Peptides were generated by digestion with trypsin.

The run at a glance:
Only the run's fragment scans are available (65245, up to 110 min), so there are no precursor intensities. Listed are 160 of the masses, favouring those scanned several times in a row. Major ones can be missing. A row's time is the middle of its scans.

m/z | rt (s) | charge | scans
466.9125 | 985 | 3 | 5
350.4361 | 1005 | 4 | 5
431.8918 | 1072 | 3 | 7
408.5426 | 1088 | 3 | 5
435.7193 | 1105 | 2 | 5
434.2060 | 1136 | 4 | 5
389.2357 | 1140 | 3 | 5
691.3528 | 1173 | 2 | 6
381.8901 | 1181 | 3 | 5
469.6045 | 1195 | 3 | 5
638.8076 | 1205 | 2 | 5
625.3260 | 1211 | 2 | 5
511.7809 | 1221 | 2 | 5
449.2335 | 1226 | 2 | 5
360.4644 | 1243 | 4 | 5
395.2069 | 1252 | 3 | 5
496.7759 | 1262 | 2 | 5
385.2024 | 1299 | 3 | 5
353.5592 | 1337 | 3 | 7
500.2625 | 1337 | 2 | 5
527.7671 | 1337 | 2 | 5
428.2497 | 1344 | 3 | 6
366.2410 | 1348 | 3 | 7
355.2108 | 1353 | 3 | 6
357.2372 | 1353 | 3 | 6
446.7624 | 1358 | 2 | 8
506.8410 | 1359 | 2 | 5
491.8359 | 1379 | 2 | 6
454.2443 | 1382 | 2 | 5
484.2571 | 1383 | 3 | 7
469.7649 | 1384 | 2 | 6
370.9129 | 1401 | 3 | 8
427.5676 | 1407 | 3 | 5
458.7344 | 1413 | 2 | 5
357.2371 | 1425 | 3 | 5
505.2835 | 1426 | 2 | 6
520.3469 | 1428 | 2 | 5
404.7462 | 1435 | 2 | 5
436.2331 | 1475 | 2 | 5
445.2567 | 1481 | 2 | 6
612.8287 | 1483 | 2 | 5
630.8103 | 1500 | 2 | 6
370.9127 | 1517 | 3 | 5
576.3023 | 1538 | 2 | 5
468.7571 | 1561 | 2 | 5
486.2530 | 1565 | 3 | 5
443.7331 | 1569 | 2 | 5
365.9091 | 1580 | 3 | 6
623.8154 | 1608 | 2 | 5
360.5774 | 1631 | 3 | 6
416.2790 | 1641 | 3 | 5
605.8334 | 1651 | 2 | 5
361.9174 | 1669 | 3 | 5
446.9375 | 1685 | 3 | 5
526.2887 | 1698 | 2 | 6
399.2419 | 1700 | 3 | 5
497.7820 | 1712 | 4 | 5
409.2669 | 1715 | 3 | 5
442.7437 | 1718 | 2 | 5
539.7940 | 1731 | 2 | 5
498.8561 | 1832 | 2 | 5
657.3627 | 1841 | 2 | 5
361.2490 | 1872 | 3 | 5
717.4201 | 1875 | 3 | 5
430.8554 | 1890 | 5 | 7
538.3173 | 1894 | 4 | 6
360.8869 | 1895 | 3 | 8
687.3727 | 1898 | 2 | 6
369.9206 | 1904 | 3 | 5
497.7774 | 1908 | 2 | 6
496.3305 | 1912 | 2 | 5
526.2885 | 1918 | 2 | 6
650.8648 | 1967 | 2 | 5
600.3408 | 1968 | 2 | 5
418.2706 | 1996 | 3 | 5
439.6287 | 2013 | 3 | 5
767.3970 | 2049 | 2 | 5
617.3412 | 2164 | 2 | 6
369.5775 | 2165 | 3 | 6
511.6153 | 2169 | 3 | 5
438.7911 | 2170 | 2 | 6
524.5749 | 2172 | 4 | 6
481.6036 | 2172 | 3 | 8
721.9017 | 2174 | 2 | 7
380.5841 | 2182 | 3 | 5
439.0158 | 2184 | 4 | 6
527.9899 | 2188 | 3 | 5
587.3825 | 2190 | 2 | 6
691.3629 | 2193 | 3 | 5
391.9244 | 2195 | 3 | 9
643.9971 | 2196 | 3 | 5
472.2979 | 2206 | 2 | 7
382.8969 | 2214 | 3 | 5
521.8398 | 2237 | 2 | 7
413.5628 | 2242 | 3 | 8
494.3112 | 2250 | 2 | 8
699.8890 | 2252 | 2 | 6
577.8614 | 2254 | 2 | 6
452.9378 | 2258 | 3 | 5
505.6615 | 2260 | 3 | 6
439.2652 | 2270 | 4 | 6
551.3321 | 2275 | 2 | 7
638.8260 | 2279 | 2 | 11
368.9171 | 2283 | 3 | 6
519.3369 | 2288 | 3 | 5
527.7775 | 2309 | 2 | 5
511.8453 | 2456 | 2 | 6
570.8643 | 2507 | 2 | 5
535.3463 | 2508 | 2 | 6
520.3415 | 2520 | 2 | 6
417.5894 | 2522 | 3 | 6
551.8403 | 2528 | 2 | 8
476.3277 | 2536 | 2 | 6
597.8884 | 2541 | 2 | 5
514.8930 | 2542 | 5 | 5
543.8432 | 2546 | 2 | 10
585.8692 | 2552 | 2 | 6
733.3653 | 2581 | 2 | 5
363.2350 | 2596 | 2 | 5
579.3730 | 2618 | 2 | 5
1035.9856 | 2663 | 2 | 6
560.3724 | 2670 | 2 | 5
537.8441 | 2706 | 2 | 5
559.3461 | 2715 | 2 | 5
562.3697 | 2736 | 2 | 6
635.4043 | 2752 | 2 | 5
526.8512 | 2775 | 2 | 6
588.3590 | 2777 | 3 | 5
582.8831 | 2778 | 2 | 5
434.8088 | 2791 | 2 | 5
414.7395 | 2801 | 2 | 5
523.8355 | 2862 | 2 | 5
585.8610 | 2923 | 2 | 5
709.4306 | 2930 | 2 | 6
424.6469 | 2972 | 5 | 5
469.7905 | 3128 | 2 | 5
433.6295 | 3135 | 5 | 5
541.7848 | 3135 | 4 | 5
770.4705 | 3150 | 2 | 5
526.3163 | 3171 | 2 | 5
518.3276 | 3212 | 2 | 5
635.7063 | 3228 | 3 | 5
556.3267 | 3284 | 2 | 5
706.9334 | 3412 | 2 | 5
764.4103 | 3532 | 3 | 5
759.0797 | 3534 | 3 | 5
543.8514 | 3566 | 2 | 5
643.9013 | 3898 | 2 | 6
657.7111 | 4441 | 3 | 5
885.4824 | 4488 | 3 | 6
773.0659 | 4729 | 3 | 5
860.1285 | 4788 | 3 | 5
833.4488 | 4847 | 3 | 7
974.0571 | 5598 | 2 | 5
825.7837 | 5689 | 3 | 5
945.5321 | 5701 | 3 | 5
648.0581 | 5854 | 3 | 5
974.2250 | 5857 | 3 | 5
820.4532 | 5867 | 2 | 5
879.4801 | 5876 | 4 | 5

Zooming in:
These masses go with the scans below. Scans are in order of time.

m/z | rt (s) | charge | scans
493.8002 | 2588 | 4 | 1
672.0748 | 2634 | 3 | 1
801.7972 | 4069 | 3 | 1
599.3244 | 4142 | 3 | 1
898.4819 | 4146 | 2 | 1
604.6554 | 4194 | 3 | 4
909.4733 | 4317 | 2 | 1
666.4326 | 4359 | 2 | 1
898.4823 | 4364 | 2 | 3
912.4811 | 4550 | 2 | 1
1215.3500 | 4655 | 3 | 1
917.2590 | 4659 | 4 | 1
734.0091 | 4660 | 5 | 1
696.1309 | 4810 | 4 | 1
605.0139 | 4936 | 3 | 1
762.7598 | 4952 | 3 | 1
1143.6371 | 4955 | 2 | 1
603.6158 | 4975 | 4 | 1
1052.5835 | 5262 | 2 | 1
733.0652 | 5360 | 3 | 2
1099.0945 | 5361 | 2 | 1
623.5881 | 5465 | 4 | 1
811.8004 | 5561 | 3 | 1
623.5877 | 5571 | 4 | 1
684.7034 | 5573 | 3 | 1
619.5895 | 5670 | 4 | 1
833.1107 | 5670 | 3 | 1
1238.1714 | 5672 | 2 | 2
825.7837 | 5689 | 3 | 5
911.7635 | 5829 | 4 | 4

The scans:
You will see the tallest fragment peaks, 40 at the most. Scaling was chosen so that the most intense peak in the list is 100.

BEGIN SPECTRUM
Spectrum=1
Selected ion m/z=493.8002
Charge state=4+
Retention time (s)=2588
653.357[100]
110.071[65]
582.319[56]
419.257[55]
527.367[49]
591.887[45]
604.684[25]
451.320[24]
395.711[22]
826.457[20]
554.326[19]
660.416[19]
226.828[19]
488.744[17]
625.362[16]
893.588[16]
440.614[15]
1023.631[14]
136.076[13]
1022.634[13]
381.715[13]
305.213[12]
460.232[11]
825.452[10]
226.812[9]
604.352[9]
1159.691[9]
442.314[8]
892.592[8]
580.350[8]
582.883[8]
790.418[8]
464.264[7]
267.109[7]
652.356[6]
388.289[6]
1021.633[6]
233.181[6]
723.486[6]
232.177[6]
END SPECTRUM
Peptide call: (+304.21)-NYAHEGLK(+304.21)K(+304.21)
Conf.: secure
Ion assignments:
m/z 653.36: b3+
m/z 110.07: Imm-H
m/z 582.32: b2+
m/z 419.26: b1+
m/z 527.37: y4++
m/z 591.89: y5++
m/z 451.32: y1+
m/z 395.71: b4++
m/z 554.33: a2+
m/z 660.42: y6++
m/z 488.74: b6++
m/z 625.36: a3+
m/z 440.61: y6+++
m/z 136.08: Imm-Y
m/z 305.21: intact tag
m/z 460.23: b5++
m/z 442.31: y2++
m/z 582.88: y5-H2O++
m/z 790.42: b4+
m/z 267.11: HE internal

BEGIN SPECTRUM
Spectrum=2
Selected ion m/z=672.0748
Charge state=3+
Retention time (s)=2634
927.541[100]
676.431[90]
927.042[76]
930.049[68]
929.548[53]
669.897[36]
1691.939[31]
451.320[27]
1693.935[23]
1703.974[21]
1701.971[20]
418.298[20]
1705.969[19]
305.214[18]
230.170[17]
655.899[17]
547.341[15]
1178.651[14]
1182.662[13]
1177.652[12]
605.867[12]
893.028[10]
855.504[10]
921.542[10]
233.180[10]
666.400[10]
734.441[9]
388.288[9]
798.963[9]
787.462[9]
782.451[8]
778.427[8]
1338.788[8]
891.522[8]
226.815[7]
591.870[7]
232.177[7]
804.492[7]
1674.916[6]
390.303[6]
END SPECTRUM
Peptide call: (+304.21)-LESGSK(+304.21)QPQK(+304.21)
Conf.: secure
Ion assignments:
m/z 676.43: y3+
m/z 669.90: b7++
m/z 451.32: y1+
m/z 418.30: b1+
m/z 305.21: intact tag
m/z 547.34: b2+
m/z 605.87: b6++
m/z 666.40: precursor-NH3+++
m/z 734.44: y8++
m/z 798.96: y9++
m/z 787.46: y4-NH3+
m/z 782.45: b9++
m/z 778.43: b5+
m/z 1338.79: b7+
m/z 804.49: y4+
m/z 390.30: a1+

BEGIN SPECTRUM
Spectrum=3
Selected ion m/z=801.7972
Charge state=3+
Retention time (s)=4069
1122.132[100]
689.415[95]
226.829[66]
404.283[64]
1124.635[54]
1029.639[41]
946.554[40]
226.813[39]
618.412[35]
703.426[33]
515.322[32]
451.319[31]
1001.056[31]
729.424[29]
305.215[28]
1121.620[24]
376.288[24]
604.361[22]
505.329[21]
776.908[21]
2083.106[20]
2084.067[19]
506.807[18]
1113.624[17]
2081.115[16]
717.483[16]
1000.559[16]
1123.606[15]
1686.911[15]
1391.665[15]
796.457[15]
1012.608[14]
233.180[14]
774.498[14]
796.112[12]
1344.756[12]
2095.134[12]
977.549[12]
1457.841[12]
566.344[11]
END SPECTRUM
Peptide call: (+304.21)-VTLVNDINSNPPLRDK(+304.21)
Conf.: secure
Ion assignments:
m/z 404.28: b1+
m/z 1029.64: y6+
m/z 946.55: b6+
m/z 618.41: b3+
m/z 515.32: y6++
m/z 451.32: y1+
m/z 1001.06: y15++ iso1
m/z 729.42: y10++
m/z 305.22: intact tag
m/z 376.29: a1+
m/z 505.33: b2+
m/z 506.81: y6-NH3++
m/z 717.48: b4+
m/z 1000.56: y15++
m/z 1686.91: y12+
m/z 1012.61: y6-NH3+
m/z 1344.76: y9+
m/z 1457.84: y10+
m/z 566.34: y2+

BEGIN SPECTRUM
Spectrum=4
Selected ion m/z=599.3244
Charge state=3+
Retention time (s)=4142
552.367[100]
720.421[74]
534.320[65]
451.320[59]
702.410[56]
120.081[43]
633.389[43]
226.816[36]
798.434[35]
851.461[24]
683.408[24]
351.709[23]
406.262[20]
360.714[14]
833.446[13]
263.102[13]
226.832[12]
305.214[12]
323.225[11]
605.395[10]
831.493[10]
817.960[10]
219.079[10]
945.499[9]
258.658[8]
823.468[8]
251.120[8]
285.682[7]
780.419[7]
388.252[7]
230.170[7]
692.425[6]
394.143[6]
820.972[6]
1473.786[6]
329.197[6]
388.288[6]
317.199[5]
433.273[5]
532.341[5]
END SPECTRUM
Peptide call: (+304.21)-TQVSMFDMTK(+304.21)
Conf.: secure
Ion assignments:
m/z 552.37: y2+
m/z 720.42: b4+
m/z 534.32: b2+
m/z 451.32: y1+
m/z 702.41: b4-H2O+
m/z 120.08: Imm-F
m/z 633.39: b3+
m/z 798.43: y4+
m/z 851.46: b5+
m/z 683.41: y3+
m/z 406.26: b1+
m/z 833.45: b5-H2O+
m/z 263.10: FD internal
m/z 305.21: intact tag
m/z 605.40: a3+
m/z 219.08: SM internal
m/z 945.50: y5+
m/z 823.47: a5+
m/z 780.42: y4-H2O+
m/z 692.43: a4+
m/z 394.14: MFD internal

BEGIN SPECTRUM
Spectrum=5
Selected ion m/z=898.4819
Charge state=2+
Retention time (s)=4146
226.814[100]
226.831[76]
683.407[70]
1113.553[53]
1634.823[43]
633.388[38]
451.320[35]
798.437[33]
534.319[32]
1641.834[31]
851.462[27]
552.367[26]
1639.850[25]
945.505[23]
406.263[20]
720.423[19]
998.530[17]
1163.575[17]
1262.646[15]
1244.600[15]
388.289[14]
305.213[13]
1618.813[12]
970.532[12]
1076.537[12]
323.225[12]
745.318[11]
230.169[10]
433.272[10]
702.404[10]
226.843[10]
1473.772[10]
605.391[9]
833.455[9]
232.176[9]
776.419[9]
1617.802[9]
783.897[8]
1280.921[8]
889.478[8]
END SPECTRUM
The same neutral mass as scan 4, at another charge and at about the same time. The peaks in common include scan 4's b3+, b4+, b5+, y1+, y2+, y3+, y4+ and y5+.
Peptide call: (+304.21)-TQVSMFDMTK(+304.21)
Conf.: secure
Ion assignments:
m/z 683.41: y3+
m/z 1113.55: b7+
m/z 633.39: b3+
m/z 451.32: y1+
m/z 798.44: y4+
m/z 534.32: b2+
m/z 851.46: b5+
m/z 552.37: y2+
m/z 945.51: y5+
m/z 406.26: b1+
m/z 720.42: b4+
m/z 998.53: b6+
m/z 1163.58: y7+
m/z 1262.65: y8+
m/z 1244.60: b8+
m/z 305.21: intact tag
m/z 970.53: a6+
m/z 1076.54: y6+
m/z 702.40: b4-H2O+
m/z 605.39: a3+
m/z 833.46: b5-H2O+
m/z 889.48: precursor-H2O++

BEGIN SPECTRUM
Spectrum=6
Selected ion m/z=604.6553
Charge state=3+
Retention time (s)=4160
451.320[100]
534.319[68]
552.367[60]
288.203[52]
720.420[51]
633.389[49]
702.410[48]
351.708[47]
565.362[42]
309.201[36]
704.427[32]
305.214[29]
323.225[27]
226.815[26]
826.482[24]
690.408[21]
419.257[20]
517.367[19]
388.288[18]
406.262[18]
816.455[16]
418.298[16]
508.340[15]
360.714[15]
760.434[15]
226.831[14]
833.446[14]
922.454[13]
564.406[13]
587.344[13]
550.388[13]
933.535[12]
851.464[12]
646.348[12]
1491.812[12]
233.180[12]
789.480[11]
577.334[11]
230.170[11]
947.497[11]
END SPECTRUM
Relative to scan 4, this peptide measures about 15.99 Da heavier. Recurring here: that scan's b1+, b2+, b3+, b4+, b5+, y1+ and y2+.
Peptide call: (+304.21)-TQVSMFDM(+15.99)TK(+304.21)
Conf.: secure
Ion assignments:
m/z 451.32: y1+
m/z 534.32: b2+
m/z 552.37: y2+
m/z 720.42: b4+
m/z 633.39: b3+
m/z 702.41: b4-H2O+
m/z 305.21: intact tag
m/z 406.26: b1+
m/z 833.45: b5-H2O+
m/z 851.46: b5+

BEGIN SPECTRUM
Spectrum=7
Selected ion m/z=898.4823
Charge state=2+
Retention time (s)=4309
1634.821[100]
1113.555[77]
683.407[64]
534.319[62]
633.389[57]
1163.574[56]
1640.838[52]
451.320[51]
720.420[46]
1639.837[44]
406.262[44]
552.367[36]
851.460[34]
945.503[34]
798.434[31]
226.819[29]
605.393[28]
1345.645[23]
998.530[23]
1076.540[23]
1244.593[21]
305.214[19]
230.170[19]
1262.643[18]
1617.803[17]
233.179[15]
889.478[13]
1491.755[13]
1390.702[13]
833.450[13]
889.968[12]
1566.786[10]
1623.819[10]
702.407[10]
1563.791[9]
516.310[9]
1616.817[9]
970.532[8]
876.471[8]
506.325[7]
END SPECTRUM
Same precursor as scan 5, but 3 min later. Recurring here: scan 5's y1+, y2+, y3+, y4+, y5+, y6+, y7+ and y8+.
Peptide call: (+304.21)-TQVSMFDMTK(+304.21)
Conf.: secure
Ion assignments:
m/z 1113.56: b7+
m/z 683.41: y3+
m/z 534.32: b2+
m/z 633.39: b3+
m/z 1163.57: y7+
m/z 451.32: y1+
m/z 720.42: b4+
m/z 406.26: b1+
m/z 552.37: y2+
m/z 851.46: b5+
m/z 945.50: y5+
m/z 798.43: y4+
m/z 605.39: a3+
m/z 1345.65: b9+
m/z 998.53: b6+
m/z 1076.54: y6+
m/z 1244.59: b8+
m/z 305.21: intact tag
m/z 1262.64: y8+
m/z 889.48: precursor-H2O++
m/z 1390.70: y9+
m/z 833.45: b5-H2O+
m/z 889.97: precursor-NH3++
m/z 702.41: b4-H2O+
m/z 516.31: b2-H2O+
m/z 970.53: a6+
m/z 506.33: a2+

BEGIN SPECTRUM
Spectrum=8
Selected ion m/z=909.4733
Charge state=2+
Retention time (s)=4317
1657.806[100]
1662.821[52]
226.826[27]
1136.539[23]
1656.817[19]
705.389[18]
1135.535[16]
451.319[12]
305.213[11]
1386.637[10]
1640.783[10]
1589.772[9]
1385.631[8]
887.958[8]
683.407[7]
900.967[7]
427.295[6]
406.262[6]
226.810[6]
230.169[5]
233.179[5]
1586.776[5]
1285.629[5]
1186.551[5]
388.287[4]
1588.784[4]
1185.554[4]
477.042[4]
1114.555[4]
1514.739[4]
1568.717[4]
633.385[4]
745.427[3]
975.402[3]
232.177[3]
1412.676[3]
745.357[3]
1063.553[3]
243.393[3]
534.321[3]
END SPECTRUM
Peptide call: (+304.21)-TQVSMFDMTK(+304.21) and a sodium ion in place of a proton (+21.982 Da), position not fixed by the fragments
Conf.: uncertain
Ion assignments:
m/z 1136.54: b7+ iso1
m/z 1135.54: b7+
m/z 451.32: y1+
m/z 305.21: intact tag
m/z 683.41: y3+
m/z 406.26: b1+
m/z 1186.55: y7+ iso1
m/z 1185.55: y7+
m/z 633.39: b3+
m/z 1412.68: y9+
m/z 534.32: b2+

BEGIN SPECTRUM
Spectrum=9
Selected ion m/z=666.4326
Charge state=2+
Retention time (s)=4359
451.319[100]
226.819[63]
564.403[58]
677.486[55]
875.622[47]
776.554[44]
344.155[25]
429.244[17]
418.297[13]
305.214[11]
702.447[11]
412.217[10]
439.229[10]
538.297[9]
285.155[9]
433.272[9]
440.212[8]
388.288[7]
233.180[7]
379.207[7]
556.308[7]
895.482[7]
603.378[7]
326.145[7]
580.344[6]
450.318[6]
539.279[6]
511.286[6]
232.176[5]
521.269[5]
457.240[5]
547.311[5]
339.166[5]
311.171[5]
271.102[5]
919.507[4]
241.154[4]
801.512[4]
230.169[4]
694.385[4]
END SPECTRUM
Peptide call: TANGIVVLIK(+304.21)
Conf.: secure
Ion assignments:
m/z 451.32: y1+
m/z 564.40: y2+
m/z 677.49: y3+
m/z 875.62: y5+
m/z 776.55: y4+
m/z 344.16: b4+
m/z 429.24: a5+
m/z 305.21: intact tag
m/z 439.23: b5-H2O+
m/z 538.30: b6-H2O+
m/z 285.16: NGI internal
m/z 440.21: b5-NH3+
m/z 556.31: b6+
m/z 326.15: b4-H2O+
m/z 539.28: b6-NH3+
m/z 457.24: b5+

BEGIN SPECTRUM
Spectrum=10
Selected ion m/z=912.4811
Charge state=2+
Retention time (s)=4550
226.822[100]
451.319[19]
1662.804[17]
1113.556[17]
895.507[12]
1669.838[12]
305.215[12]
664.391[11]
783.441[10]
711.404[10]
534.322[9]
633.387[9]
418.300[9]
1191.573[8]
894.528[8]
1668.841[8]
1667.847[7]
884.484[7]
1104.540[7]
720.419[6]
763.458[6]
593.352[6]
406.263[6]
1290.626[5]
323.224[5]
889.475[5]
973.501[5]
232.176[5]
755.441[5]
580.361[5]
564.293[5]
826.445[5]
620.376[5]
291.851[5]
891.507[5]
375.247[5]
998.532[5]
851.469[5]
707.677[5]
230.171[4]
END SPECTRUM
Compared with scan 4, this peptide measures about 28.00 Da heavier. The peaks in common include scan 4's b1+, b2+, b3+, b4+, b5+ and y1+. Moved by the same mass: scan 4's y2+ to 580.36, y3+ to 711.40, y5+ to 973.50.
Peptide call: (+304.21)-TQVSMFDMT(+27.99)K(+304.21)
Conf.: probable
Ion assignments:
m/z 451.32: y1+
m/z 1113.56: b7+
m/z 305.22: intact tag
m/z 711.40: y3+
m/z 534.32: b2+
m/z 633.39: b3+
m/z 1191.57: y7+
m/z 1104.54: y6+
m/z 720.42: b4+
m/z 406.26: b1+
m/z 1290.63: y8+
m/z 973.50: y5+
m/z 580.36: y2+
m/z 998.53: b6+
m/z 851.47: b5+

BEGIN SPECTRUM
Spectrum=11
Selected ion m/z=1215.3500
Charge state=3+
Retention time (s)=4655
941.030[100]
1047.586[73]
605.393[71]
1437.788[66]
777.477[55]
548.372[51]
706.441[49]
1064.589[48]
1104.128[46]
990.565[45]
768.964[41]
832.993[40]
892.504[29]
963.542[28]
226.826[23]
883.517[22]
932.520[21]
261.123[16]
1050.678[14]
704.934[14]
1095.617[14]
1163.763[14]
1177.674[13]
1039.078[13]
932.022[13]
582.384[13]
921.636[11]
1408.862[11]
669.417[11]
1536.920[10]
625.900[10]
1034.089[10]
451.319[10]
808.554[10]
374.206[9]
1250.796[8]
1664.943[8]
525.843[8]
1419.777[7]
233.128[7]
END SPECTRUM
Peptide call: (+304.21)-AK(+304.21)IELSSAQQTDVNLPYITADATGPK(+304.21)
Conf.: secure
Ion assignments:
m/z 941.03: b12++
m/z 1047.59: b14++
m/z 605.39: y3+
m/z 1437.79: y11+
m/z 777.48: y5+
m/z 548.37: y2+
m/z 706.44: y4+
m/z 1064.59: y8+
m/z 1104.13: b15++
m/z 990.57: b13++
m/z 768.96: b9++
m/z 832.99: b10++
m/z 892.50: y6+
m/z 963.54: y7+
m/z 883.52: b11++
m/z 932.52: b12-NH3++
m/z 261.12: PY internal
m/z 1050.68: b4+
m/z 704.93: b8++
m/z 1095.62: b15-NH3++
m/z 1163.76: b5+
m/z 1177.67: y9+
m/z 1039.08: b14-NH3++
m/z 932.02: b12-H2O++
m/z 582.38: b5++
m/z 921.64: b3+
m/z 1408.86: b8+
m/z 669.42: b7++
m/z 1536.92: b9+
m/z 625.90: b6++
m/z 451.32: y1+
m/z 808.55: b2+
m/z 374.21: LPY internal
m/z 1250.80: b6+
m/z 525.84: b4++
m/z 1419.78: y11-H2O+
m/z 233.13: PY-CO internal

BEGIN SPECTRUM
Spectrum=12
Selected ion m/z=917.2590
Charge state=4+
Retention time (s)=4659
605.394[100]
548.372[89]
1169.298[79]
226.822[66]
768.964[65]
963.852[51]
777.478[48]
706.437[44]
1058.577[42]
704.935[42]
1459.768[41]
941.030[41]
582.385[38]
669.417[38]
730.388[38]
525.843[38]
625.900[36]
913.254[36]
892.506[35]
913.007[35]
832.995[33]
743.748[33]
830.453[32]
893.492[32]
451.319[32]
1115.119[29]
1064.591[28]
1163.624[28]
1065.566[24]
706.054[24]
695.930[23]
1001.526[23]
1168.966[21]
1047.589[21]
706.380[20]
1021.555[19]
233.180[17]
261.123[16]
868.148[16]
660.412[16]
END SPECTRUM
Peptide call: none found

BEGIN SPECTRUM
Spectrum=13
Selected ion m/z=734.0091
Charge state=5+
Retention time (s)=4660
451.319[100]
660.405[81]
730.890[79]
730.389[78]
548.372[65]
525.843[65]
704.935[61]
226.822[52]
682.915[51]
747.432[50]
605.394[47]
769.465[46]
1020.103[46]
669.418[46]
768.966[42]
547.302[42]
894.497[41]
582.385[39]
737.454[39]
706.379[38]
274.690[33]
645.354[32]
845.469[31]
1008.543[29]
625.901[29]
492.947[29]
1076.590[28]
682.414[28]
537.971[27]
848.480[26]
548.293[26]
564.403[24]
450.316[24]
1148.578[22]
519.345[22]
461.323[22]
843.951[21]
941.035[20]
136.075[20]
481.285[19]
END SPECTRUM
Relative to scan 11, this peptide measures about 21.98 Da heavier. Shared peaks include that scan's b6++, b7++, b8++, b9++, b12++, y1+, y2+ and y3+.
Peptide call: (+304.21)-AK(+304.21)IELSSAQQTDVNLPYITADATGPK(+304.21) plus a sodium ion in place of a proton (+21.982 Da), site not determined
Conf.: probable
Ion assignments:
m/z 451.32: y1+
m/z 730.89: y11++ iso1
m/z 730.39: y11++
m/z 548.37: y2+
m/z 525.84: b4++
m/z 704.94: b8++
m/z 605.39: y3+
m/z 769.47: b9++ iso1
m/z 669.42: b7++
m/z 768.97: b9++
m/z 582.39: b5++
m/z 274.69: y2++
m/z 625.90: b6++
m/z 461.32: b3++
m/z 843.95: y13++
m/z 941.04: b12++
m/z 136.08: Imm-Y

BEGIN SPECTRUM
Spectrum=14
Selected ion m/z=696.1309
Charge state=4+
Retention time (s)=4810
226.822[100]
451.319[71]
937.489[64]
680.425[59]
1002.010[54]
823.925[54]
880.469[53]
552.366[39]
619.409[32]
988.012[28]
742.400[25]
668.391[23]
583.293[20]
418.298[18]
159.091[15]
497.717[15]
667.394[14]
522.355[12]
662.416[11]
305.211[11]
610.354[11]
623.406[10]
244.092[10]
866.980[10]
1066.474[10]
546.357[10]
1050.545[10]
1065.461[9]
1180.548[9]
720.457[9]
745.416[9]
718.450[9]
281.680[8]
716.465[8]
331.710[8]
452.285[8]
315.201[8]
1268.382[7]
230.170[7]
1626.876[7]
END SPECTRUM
Peptide call: (+304.21)-IQTAFEFRGEYLNEVGATK(+304.21)
Conf.: secure
Ion assignments:
m/z 451.32: y1+
m/z 937.49: b13++
m/z 680.43: y4+
m/z 1002.01: b14++
m/z 823.93: b11++
m/z 880.47: b12++
m/z 552.37: y2+
m/z 619.41: a3+
m/z 742.40: b10++
m/z 418.30: b1+
m/z 662.42: y4-H2O+
m/z 305.21: intact tag
m/z 623.41: y3+
m/z 244.09: NE internal
m/z 546.36: b2+
m/z 331.71: y4-H2O++

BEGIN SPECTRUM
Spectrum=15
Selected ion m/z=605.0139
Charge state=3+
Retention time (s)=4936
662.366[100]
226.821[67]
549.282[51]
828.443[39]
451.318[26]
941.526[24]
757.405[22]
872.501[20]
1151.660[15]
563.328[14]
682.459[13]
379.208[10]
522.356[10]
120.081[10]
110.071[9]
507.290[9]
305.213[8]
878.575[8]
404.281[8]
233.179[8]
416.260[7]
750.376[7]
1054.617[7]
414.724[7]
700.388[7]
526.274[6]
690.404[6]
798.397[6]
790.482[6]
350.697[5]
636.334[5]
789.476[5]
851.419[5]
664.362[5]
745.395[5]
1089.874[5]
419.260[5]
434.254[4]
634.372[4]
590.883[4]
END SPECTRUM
Peptide call: (+304.21)-EDIPLLAGHFLQR
Conf.: secure
Ion assignments:
m/z 662.37: b3+
m/z 549.28: b2+
m/z 828.44: y7+
m/z 941.53: y8+
m/z 757.41: y6+
m/z 872.50: b5+
m/z 1151.66: y10+
m/z 563.33: y4+
m/z 379.21: y6++
m/z 120.08: Imm-F
m/z 110.07: Imm-H
m/z 305.21: intact tag
m/z 416.26: y3+
m/z 1054.62: y9+
m/z 414.72: y7++
m/z 700.39: y5+
m/z 526.27: HFLQ internal
m/z 350.70: y5++
m/z 434.25: b1+
m/z 634.37: a3+

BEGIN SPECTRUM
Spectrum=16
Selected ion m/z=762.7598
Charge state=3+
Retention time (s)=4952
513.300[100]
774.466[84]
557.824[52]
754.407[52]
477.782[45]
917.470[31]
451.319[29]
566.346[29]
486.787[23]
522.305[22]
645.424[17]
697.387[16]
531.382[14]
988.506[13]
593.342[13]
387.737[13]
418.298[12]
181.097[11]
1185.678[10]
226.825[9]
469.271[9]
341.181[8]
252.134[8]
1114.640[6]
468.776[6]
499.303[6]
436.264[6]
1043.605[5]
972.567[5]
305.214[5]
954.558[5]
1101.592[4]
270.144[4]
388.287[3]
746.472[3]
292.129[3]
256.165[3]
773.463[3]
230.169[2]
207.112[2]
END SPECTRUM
Peptide call: (+304.21)-IINEPTAAALAYGMDK(+304.21)
Conf.: secure
Ion assignments:
m/z 774.47: b4+
m/z 754.41: y4+
m/z 917.47: y5+
m/z 451.32: y1+
m/z 566.35: y2+
m/z 645.42: b3+
m/z 697.39: y3+
m/z 531.38: b2+
m/z 988.51: y6+
m/z 418.30: b1+
m/z 1185.68: b9+
m/z 341.18: PTAA internal
m/z 252.13: PTA-H2O internal
m/z 1114.64: b8+
m/z 1043.61: b7+
m/z 972.57: b6+
m/z 305.21: intact tag
m/z 954.56: b6-H2O+
m/z 1101.59: y7+
m/z 270.14: PTA internal
m/z 746.47: a4+
m/z 292.13: AYG internal
m/z 256.17: AAL internal

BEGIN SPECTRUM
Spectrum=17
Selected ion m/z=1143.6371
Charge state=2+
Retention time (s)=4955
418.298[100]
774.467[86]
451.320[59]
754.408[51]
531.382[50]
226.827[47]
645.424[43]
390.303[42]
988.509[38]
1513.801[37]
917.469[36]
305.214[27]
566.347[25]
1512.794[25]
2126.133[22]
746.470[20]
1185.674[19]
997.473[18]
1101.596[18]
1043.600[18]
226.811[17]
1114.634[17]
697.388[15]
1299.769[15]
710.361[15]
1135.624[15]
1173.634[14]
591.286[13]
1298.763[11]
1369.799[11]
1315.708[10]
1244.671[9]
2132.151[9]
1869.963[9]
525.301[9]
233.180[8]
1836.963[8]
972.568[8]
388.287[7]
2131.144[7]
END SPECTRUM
Same neutral mass as scan 16, in a different charge state and at about the same time. Shared peaks include that scan's b9+, y1+, y2+, y3+, y4+, y5+, y6+ and y7+.
Peptide call: (+304.21)-IINEPTAAALAYGMDK(+304.21)
Conf.: secure
Ion assignments:
m/z 418.30: b1+
m/z 774.47: b4+
m/z 451.32: y1+
m/z 754.41: y4+
m/z 531.38: b2+
m/z 645.42: b3+
m/z 390.30: a1+
m/z 988.51: y6+
m/z 1513.80: y12+ iso1
m/z 917.47: y5+
m/z 305.21: intact tag
m/z 566.35: y2+
m/z 1512.79: y12+
m/z 746.47: a4+
m/z 1185.67: b9+
m/z 1101.60: y7+
m/z 1043.60: b7+
m/z 1114.63: b8+
m/z 697.39: y3+
m/z 1299.77: b10+ iso1
m/z 1298.76: b10+
m/z 1369.80: b11+
m/z 525.30: PTAAAL internal
m/z 972.57: b6+

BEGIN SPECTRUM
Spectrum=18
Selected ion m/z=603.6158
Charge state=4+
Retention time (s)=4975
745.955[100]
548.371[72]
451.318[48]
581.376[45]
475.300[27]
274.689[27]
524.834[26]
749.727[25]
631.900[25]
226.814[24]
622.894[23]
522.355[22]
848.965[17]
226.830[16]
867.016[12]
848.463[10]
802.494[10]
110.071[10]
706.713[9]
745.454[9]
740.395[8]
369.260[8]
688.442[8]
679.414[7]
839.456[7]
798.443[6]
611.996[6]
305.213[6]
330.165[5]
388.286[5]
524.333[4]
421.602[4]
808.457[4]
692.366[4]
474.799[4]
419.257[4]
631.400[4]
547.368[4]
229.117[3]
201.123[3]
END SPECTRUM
Peptide call: (+304.21)-K(+304.21)PDVLTLDIEMPK(+304.21)
Conf.: favoured
Could also be: (+304.21)-K(+304.21)PDVITLDIEMPK(+304.21) (outside chance)
Ion assignments, taking the likeliest candidate:
m/z 745.96: b8++
m/z 548.37: y2+
m/z 451.32: y1+
m/z 581.38: b5++
m/z 475.30: b3++
m/z 274.69: y2++
m/z 524.83: b4++
m/z 631.90: b6++
m/z 622.89: b6-H2O++
m/z 867.02: b10++
m/z 802.49: b9++
m/z 369.26: b1++
m/z 688.44: b7++
m/z 679.41: y3+
m/z 305.21: intact tag
m/z 330.17: TLD internal
m/z 808.46: y4+
m/z 229.12: LD internal
m/z 201.12: LD-CO internal

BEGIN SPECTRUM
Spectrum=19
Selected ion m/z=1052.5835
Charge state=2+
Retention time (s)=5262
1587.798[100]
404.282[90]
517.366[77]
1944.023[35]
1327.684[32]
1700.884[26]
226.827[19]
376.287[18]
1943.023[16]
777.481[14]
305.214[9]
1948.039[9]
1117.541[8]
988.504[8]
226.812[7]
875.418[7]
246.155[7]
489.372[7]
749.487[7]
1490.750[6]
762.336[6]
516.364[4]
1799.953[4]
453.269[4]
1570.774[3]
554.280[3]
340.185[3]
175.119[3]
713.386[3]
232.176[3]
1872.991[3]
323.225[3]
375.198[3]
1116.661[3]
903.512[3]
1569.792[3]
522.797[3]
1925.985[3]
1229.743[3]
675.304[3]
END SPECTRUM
Peptide call: (+304.21)-VIPYPIEIISGNEEAR
Conf.: secure
Ion assignments:
m/z 1587.80: y14+
m/z 404.28: b1+
m/z 517.37: b2+
m/z 1327.68: y12+
m/z 1700.88: y15+
m/z 376.29: a1+
m/z 777.48: b4+
m/z 305.21: intact tag
m/z 1117.54: y10+
m/z 988.50: y9+
m/z 875.42: y8+
m/z 246.16: y2+
m/z 489.37: a2+
m/z 749.49: a4+
m/z 1490.75: y13+
m/z 762.34: y7+
m/z 453.27: PIEI internal
m/z 1570.77: y14-NH3+
m/z 340.19: PIE internal
m/z 175.12: y1+
m/z 713.39: PYPIEI internal
m/z 375.20: y3+
m/z 1116.66: b7+
m/z 1569.79: y14-H2O+
m/z 1229.74: b8+
m/z 675.30: y6+

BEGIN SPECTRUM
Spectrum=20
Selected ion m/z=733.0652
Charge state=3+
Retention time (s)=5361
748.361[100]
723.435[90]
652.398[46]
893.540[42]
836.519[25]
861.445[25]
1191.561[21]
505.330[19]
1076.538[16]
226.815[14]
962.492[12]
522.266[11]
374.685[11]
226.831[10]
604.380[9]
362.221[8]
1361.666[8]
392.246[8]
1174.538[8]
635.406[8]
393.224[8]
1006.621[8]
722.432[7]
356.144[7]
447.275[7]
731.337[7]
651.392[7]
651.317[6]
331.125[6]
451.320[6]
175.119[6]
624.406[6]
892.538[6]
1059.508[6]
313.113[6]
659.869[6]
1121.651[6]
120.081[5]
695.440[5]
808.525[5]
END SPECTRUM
Peptide call: (+304.21)-SLFAIGIDNTLPEEFAR
Conf.: secure
Ion assignments:
m/z 748.36: y6+
m/z 723.44: b4+
m/z 652.40: b3+
m/z 893.54: b6+
m/z 836.52: b5+
m/z 861.45: y7+
m/z 1191.56: y10+
m/z 505.33: b2+
m/z 1076.54: y9+
m/z 962.49: y8+
m/z 522.27: y4+
m/z 374.69: y6++
m/z 1361.67: y12+
m/z 392.25: b1+
m/z 1174.54: y10-NH3+
m/z 393.22: y3+
m/z 1006.62: b7+
m/z 356.14: PEE internal
m/z 731.34: y6-NH3+
m/z 331.13: DNT internal
m/z 175.12: y1+
m/z 624.41: a3+
m/z 1059.51: y9-NH3+
m/z 313.11: DNT-H2O internal
m/z 1121.65: b8+
m/z 120.08: Imm-F
m/z 695.44: a4+
m/z 808.53: a5+

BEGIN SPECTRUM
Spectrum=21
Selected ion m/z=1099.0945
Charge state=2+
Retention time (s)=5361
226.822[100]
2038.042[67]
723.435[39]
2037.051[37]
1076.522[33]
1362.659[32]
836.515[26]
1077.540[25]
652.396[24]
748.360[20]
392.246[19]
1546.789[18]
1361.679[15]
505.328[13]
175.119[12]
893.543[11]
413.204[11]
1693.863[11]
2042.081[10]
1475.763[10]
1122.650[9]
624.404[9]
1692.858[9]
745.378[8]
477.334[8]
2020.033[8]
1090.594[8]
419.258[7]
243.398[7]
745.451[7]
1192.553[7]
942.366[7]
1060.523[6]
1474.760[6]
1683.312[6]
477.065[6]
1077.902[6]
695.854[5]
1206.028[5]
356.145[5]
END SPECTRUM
Same neutral mass as scan 20, in a different charge state and at about the same time. Recurring here: scan 20's b3+, b4+, b5+, b6+, y1+, y6+, y9+ and y12+.
Peptide call: (+304.21)-SLFAIGIDNTLPEEFAR
Conf.: secure
Ion assignments:
m/z 723.44: b4+
m/z 1076.52: y9+
m/z 836.52: b5+
m/z 652.40: b3+
m/z 748.36: y6+
m/z 392.25: b1+
m/z 1361.68: y12+
m/z 505.33: b2+
m/z 175.12: y1+
m/z 893.54: b6+
m/z 1693.86: y15+ iso1
m/z 1475.76: y13+ iso1
m/z 624.40: a3+
m/z 1692.86: y15+
m/z 477.33: a2+
m/z 1090.59: precursor-NH3++
m/z 1474.76: y13+
m/z 356.15: PEE internal

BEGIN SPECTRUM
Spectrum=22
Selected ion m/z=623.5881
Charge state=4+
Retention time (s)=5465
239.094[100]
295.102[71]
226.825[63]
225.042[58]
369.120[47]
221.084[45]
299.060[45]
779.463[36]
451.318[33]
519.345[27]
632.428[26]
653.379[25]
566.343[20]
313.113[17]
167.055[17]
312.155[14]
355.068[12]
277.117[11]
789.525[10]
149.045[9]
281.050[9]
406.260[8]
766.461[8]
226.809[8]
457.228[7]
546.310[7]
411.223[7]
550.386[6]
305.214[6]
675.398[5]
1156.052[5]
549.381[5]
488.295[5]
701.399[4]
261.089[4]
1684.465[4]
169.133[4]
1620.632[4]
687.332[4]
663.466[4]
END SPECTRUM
Peptide call: (+304.21)-TIIM(+15.99)PVDVFEMELSDK(+304.21)
Conf.: secure
Ion assignments:
m/z 779.46: b4+
m/z 451.32: y1+
m/z 519.35: b2+
m/z 632.43: b3+
m/z 653.38: y3+
m/z 566.34: y2+
m/z 312.16: PVD internal
m/z 406.26: b1+
m/z 766.46: y4+
m/z 411.22: PVDV internal
m/z 305.21: intact tag
m/z 687.33: PVDVFE internal

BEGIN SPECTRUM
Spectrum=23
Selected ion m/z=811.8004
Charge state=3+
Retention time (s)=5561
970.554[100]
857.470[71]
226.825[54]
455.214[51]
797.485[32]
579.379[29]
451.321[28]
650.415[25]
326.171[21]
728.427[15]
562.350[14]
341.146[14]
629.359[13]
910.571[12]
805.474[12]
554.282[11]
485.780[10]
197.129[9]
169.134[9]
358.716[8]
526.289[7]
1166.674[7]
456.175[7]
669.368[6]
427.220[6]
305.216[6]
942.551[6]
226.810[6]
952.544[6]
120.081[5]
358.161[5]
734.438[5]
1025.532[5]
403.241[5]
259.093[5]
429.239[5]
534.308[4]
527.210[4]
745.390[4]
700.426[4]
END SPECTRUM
Peptide call: (+304.21)-GD(-18.01)LGVEIPVEEVIFAQK(+304.21)
Conf.: probable
Ion assignments:
m/z 970.55: b7+
m/z 857.47: b6+
m/z 455.21: PVEE internal
m/z 797.49: y4+
m/z 579.38: y2+
m/z 451.32: y1+
m/z 650.42: y3+
m/z 326.17: PVE internal
m/z 728.43: b5+
m/z 562.35: y2-NH3+
m/z 629.36: b4+
m/z 910.57: y5+
m/z 554.28: PVEEV internal
m/z 197.13: PV internal
m/z 169.13: PV-CO internal
m/z 1166.67: b9+
m/z 305.22: intact tag
m/z 952.54: b7-H2O+
m/z 120.08: Imm-F
m/z 358.16: VEE internal
m/z 259.09: EE internal

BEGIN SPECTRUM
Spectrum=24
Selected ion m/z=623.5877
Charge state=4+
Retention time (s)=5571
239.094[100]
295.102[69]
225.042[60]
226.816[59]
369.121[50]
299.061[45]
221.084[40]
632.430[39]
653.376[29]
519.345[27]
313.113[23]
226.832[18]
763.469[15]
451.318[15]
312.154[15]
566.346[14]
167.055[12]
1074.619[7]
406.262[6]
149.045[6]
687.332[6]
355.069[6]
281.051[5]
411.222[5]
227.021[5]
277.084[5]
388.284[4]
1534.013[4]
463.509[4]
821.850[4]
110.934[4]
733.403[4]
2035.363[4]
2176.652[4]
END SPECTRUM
The same precursor as scan 22, but 2 min later. A modification may sit on another residue here, which would move the fragments between the two sites. Recurring here: that scan's b1+, b2+, b3+, y1+, y2+ and y3+.
Peptide call: (+304.21)-TIIMPVDVFEM(+15.99)ELSDK(+304.21)
Conf.: secure
Ion assignments:
m/z 632.43: b3+
m/z 653.38: y3+
m/z 519.35: b2+
m/z 763.47: b4+
m/z 451.32: y1+
m/z 312.15: PVD internal
m/z 566.35: y2+
m/z 1074.62: b7+
m/z 406.26: b1+
m/z 687.33: PVDVFE internal
m/z 411.22: PVDV internal

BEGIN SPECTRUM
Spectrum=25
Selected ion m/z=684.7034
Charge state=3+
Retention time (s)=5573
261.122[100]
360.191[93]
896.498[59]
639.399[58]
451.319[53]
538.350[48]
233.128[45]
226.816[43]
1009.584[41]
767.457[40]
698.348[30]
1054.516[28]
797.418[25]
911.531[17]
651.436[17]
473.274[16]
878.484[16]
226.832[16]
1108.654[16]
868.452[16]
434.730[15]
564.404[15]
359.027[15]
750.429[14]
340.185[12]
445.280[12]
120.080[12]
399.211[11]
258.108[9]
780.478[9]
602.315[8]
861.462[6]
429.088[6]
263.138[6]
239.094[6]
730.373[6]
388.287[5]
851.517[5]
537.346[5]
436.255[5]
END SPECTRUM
Peptide call: (+304.21)-MFDVAADFAESLK(+304.21)
Conf.: secure
Ion assignments:
m/z 451.32: y1+
m/z 698.35: b3+
m/z 1054.52: b7+
m/z 797.42: b4+
m/z 651.44: y3+
m/z 868.45: b5+
m/z 564.40: y2+
m/z 120.08: Imm-F
m/z 258.11: AAD internal
m/z 780.48: y4+
m/z 851.52: y5+
m/z 436.26: b1+

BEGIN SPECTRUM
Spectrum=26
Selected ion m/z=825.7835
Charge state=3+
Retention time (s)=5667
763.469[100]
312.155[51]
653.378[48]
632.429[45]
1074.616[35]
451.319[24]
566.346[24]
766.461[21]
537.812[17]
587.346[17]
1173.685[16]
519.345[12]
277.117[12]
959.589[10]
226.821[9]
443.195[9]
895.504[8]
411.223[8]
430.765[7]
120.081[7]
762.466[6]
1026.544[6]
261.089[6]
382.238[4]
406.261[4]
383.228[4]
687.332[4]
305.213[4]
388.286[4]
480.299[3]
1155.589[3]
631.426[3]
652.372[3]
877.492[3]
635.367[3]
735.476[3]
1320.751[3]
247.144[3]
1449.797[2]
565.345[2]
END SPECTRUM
Against scan 24, this peptide measures about 15.99 Da lighter. Recurring here: that scan's b1+, b2+, b3+, b4+, b7+, y1+, y2+ and y3+.
Peptide call: (+304.21)-TIIMPVDVFEMELSDK(+304.21)
Conf.: secure
Ion assignments:
m/z 763.47: b4+
m/z 312.16: PVD internal
m/z 653.38: y3+
m/z 632.43: b3+
m/z 1074.62: b7+
m/z 451.32: y1+
m/z 566.35: y2+
m/z 766.46: y4+
m/z 1173.69: b8+
m/z 519.35: b2+
m/z 277.12: FE internal
m/z 959.59: b6+
m/z 443.20: MPVD internal
m/z 895.50: y5+
m/z 411.22: PVDV internal
m/z 120.08: Imm-F
m/z 1026.54: y6+
m/z 261.09: EM internal
m/z 406.26: b1+
m/z 687.33: PVDVFE internal
m/z 305.21: intact tag
m/z 1155.59: y7+
m/z 877.49: y5-H2O+
m/z 635.37: y3-H2O+
m/z 735.48: a4+
m/z 1320.75: b9+
m/z 247.14: VF internal
m/z 1449.80: b10+

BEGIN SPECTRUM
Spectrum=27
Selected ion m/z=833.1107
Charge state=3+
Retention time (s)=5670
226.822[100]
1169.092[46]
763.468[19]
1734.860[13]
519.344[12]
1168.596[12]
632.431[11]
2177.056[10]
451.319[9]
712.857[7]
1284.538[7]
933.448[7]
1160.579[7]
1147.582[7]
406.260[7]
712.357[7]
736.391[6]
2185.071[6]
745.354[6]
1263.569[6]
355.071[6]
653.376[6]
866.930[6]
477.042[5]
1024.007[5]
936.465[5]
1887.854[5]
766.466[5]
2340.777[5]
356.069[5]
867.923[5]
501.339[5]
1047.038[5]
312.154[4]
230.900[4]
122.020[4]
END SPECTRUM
Against scan 26, the neutral mass is about 21.98 Da heavier. Shared peaks include scan 26's b1+, b2+, b3+, b4+, y1+, y3+ and y4+.
Peptide call: (+304.21)-TIIMPVDVFEMELSDK(+304.21) and a sodium ion in place of a proton (+21.982 Da), position not fixed by the fragments
Conf.: probable
Ion assignments:
m/z 763.47: b4+
m/z 1734.86: y12+
m/z 519.34: b2+
m/z 632.43: b3+
m/z 451.32: y1+
m/z 712.86: y9++ iso1
m/z 933.45: y13++
m/z 406.26: b1+
m/z 712.36: y9++
m/z 653.38: y3+
m/z 766.47: y4+
m/z 867.92: y12++
m/z 501.34: b2-H2O+
m/z 312.15: PVD internal

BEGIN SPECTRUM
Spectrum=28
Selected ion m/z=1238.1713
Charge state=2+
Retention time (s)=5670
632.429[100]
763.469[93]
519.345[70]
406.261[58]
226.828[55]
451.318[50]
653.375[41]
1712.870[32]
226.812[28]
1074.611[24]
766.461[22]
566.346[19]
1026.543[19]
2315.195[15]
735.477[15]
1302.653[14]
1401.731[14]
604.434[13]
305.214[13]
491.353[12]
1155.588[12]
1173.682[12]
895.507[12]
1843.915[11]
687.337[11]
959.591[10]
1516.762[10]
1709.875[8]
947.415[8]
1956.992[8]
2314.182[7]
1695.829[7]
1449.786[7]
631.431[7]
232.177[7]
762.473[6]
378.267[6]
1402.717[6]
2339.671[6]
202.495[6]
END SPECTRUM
The same neutral mass as scan 26, at another charge and at about the same time. Shared peaks include scan 26's b10+, y1+, y2+, y3+, y4+, y5+, y6+ and y7+.
Peptide call: (+304.21)-TIIMPVDVFEMELSDK(+304.21)
Conf.: secure
Ion assignments:
m/z 632.43: b3+
m/z 763.47: b4+
m/z 519.35: b2+
m/z 406.26: b1+
m/z 451.32: y1+
m/z 653.38: y3+
m/z 1712.87: y12+
m/z 1074.61: b7+
m/z 766.46: y4+
m/z 566.35: y2+
m/z 1026.54: y6+
m/z 735.48: a4+
m/z 1302.65: y8+
m/z 1401.73: y9+
m/z 604.43: a3+
m/z 305.21: intact tag
m/z 491.35: a2+
m/z 1155.59: y7+
m/z 1173.68: b8+
m/z 895.51: y5+
m/z 1843.92: y13+
m/z 687.34: PVDVFE internal
m/z 959.59: b6+
m/z 1709.88: b12+
m/z 1956.99: y14+
m/z 1695.83: y12-NH3+
m/z 1449.79: b10+
m/z 378.27: a1+

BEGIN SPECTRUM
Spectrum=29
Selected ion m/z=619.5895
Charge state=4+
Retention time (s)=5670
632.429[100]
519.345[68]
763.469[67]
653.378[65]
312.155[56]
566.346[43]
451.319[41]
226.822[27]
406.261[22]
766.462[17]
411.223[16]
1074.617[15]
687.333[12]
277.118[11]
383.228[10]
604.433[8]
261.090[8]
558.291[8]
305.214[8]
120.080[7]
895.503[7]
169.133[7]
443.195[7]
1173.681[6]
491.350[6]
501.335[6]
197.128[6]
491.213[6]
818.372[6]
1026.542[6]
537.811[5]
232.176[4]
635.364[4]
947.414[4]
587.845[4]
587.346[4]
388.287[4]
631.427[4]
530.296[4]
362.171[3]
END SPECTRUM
The same neutral mass as scan 26, in a different charge state and at about the same time. Recurring here: scan 26's b7+, b8+, y1+, y2+, y3+, y4+, y5+ and y6+.
Peptide call: (+304.21)-TIIMPVDVFEMELSDK(+304.21)
Conf.: secure
Ion assignments:
m/z 632.43: b3+
m/z 519.35: b2+
m/z 763.47: b4+
m/z 653.38: y3+
m/z 312.16: PVD internal
m/z 566.35: y2+
m/z 451.32: y1+
m/z 406.26: b1+
m/z 766.46: y4+
m/z 411.22: PVDV internal
m/z 1074.62: b7+
m/z 687.33: PVDVFE internal
m/z 277.12: FE internal
m/z 604.43: a3+
m/z 261.09: EM internal
m/z 558.29: PVDVF internal
m/z 305.21: intact tag
m/z 120.08: Imm-F
m/z 895.50: y5+
m/z 169.13: PV-CO internal
m/z 443.20: MPVD internal
m/z 1173.68: b8+
m/z 491.35: a2+
m/z 501.34: b2-H2O+
m/z 197.13: PV internal
m/z 491.21: DVFE internal
m/z 1026.54: y6+
m/z 635.36: y3-H2O+
m/z 362.17: DVF internal

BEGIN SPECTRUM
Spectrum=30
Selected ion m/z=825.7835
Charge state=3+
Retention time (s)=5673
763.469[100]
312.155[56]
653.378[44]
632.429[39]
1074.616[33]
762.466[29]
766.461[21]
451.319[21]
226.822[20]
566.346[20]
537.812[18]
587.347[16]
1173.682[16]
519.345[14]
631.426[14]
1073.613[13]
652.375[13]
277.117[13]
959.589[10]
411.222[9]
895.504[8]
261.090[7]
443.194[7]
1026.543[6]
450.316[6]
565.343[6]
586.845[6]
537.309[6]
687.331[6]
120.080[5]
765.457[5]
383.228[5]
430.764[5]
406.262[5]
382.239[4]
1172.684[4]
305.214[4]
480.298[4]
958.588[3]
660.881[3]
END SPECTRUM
The same precursor as scan 26 and at about the same time. Recurring here: that scan's b7+, b8+, y1+, y2+, y3+, y4+, y5+ and y6+.
Peptide call: (+304.21)-TIIMPVDVFEMELSDK(+304.21)
Conf.: secure
Ion assignments:
m/z 763.47: b4+
m/z 312.16: PVD internal
m/z 653.38: y3+
m/z 632.43: b3+
m/z 1074.62: b7+
m/z 766.46: y4+
m/z 451.32: y1+
m/z 566.35: y2+
m/z 1173.68: b8+
m/z 519.35: b2+
m/z 277.12: FE internal
m/z 959.59: b6+
m/z 411.22: PVDV internal
m/z 895.50: y5+
m/z 261.09: EM internal
m/z 443.19: MPVD internal
m/z 1026.54: y6+
m/z 687.33: PVDVFE internal
m/z 120.08: Imm-F
m/z 406.26: b1+
m/z 305.21: intact tag

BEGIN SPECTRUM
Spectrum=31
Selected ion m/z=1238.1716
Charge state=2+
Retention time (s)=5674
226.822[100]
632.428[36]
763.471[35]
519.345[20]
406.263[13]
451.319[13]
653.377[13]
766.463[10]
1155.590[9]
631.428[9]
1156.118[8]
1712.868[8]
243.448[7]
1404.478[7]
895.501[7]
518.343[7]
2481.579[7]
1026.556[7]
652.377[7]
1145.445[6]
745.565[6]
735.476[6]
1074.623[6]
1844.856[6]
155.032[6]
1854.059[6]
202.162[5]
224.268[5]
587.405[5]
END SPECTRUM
Same neutral mass as scan 26, in a different charge state and at about the same time. The peaks in common include that scan's b4+, b7+, y1+, y3+, y4+, y5+, y6+ and y7+.
Peptide call: (+304.21)-TIIMPVDVFEMELSDK(+304.21)
Conf.: secure
Ion assignments:
m/z 632.43: b3+
m/z 763.47: b4+
m/z 519.35: b2+
m/z 406.26: b1+
m/z 451.32: y1+
m/z 653.38: y3+
m/z 766.46: y4+
m/z 1155.59: y7+
m/z 1712.87: y12+
m/z 895.50: y5+
m/z 1026.56: y6+
m/z 735.48: a4+
m/z 1074.62: b7+

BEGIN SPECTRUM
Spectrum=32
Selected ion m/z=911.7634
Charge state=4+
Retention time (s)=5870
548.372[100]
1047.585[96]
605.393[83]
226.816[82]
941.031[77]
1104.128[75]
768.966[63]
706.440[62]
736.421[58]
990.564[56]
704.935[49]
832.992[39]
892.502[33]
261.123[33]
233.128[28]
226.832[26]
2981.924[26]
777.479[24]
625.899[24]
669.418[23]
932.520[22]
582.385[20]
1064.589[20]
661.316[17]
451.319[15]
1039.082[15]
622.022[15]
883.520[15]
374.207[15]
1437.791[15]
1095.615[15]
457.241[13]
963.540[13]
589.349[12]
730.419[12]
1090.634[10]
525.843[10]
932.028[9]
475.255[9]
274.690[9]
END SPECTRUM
The same neutral mass as scan 11, at another charge, but 20 min later. Recurring here: scan 11's y2+, y3+, y4+, y5+, y6+, y7+, y8+ and y11+.
Peptide call: (+304.21)-AK(+304.21)IELSSAQQTDVNLPYITADATGPK(+304.21)
Conf.: secure
Ion assignments:
m/z 548.37: y2+
m/z 1047.59: b14++
m/z 605.39: y3+
m/z 941.03: b12++
m/z 1104.13: b15++
m/z 768.97: b9++
m/z 706.44: y4+
m/z 990.56: b13++
m/z 704.94: b8++
m/z 832.99: b10++
m/z 892.50: y6+
m/z 261.12: PY internal
m/z 233.13: PY-CO internal
m/z 777.48: y5+
m/z 625.90: b6++
m/z 669.42: b7++
m/z 932.52: b12-NH3++
m/z 582.39: b5++
m/z 1064.59: y8+
m/z 661.32: PYITAD internal
m/z 451.32: y1+
m/z 1039.08: b14-NH3++
m/z 883.52: b11++
m/z 374.21: LPY internal
m/z 1437.79: y11+
m/z 1095.62: b15-NH3++
m/z 963.54: y7+
m/z 525.84: b4++
m/z 932.03: b12-H2O++
m/z 475.26: PYIT internal
m/z 274.69: y2++

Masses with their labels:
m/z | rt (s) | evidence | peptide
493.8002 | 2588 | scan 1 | (+304.21)-NYAHEGLK(+304.21)K(+304.21)
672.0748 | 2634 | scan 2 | (+304.21)-LESGSK(+304.21)QPQK(+304.21)
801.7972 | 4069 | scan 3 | (+304.21)-VTLVNDINSNPPLRDK(+304.21)
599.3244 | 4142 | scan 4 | (+304.21)-TQVSMFDMTK(+304.21)
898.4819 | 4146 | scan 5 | (+304.21)-TQVSMFDMTK(+304.21)
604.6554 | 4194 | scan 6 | (+304.21)-TQVSMFDM(+15.99)TK(+304.21)
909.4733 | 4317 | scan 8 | (+304.21)-TQVSMFDMTK(+304.21) + a sodium ion in place of a proton (+21.982 Da) (site open) (only a guess)
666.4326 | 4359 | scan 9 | TANGIVVLIK(+304.21)
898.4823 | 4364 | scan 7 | (+304.21)-TQVSMFDMTK(+304.21)
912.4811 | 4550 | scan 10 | (+304.21)-TQVSMFDMT(+27.99)K(+304.21)
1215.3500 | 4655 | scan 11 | (+304.21)-AK(+304.21)IELSSAQQTDVNLPYITADATGPK(+304.21)
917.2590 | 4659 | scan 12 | unknown
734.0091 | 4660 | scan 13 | (+304.21)-AK(+304.21)IELSSAQQTDVNLPYITADATGPK(+304.21) with a sodium ion in place of a proton (+21.982 Da) (unlocalised)
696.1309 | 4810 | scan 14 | (+304.21)-IQTAFEFRGEYLNEVGATK(+304.21)
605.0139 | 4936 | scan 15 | (+304.21)-EDIPLLAGHFLQR
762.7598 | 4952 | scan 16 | (+304.21)-IINEPTAAALAYGMDK(+304.21)
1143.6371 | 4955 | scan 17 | (+304.21)-IINEPTAAALAYGMDK(+304.21)
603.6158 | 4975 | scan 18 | (+304.21)-K(+304.21)PDVLTLDIEMPK(+304.21) (I or L uncertain)
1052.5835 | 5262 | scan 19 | (+304.21)-VIPYPIEIISGNEEAR
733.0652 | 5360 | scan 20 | (+304.21)-SLFAIGIDNTLPEEFAR
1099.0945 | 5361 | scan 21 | (+304.21)-SLFAIGIDNTLPEEFAR
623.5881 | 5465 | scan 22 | (+304.21)-TIIM(+15.99)PVDVFEMELSDK(+304.21)
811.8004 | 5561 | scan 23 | (+304.21)-GD(-18.01)LGVEIPVEEVIFAQK(+304.21)
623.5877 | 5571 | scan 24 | (+304.21)-TIIMPVDVFEM(+15.99)ELSDK(+304.21)
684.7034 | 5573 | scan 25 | (+304.21)-MFDVAADFAESLK(+304.21)
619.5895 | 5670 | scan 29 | (+304.21)-TIIMPVDVFEMELSDK(+304.21)
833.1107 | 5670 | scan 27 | (+304.21)-TIIMPVDVFEMELSDK(+304.21) and a sodium ion in place of a proton (+21.982 Da), position not fixed by the fragments
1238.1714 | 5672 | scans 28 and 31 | (+304.21)-TIIMPVDVFEMELSDK(+304.21)
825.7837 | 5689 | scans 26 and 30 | (+304.21)-TIIMPVDVFEMELSDK(+304.21)
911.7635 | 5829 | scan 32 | (+304.21)-AK(+304.21)IELSSAQQTDVNLPYITADATGPK(+304.21)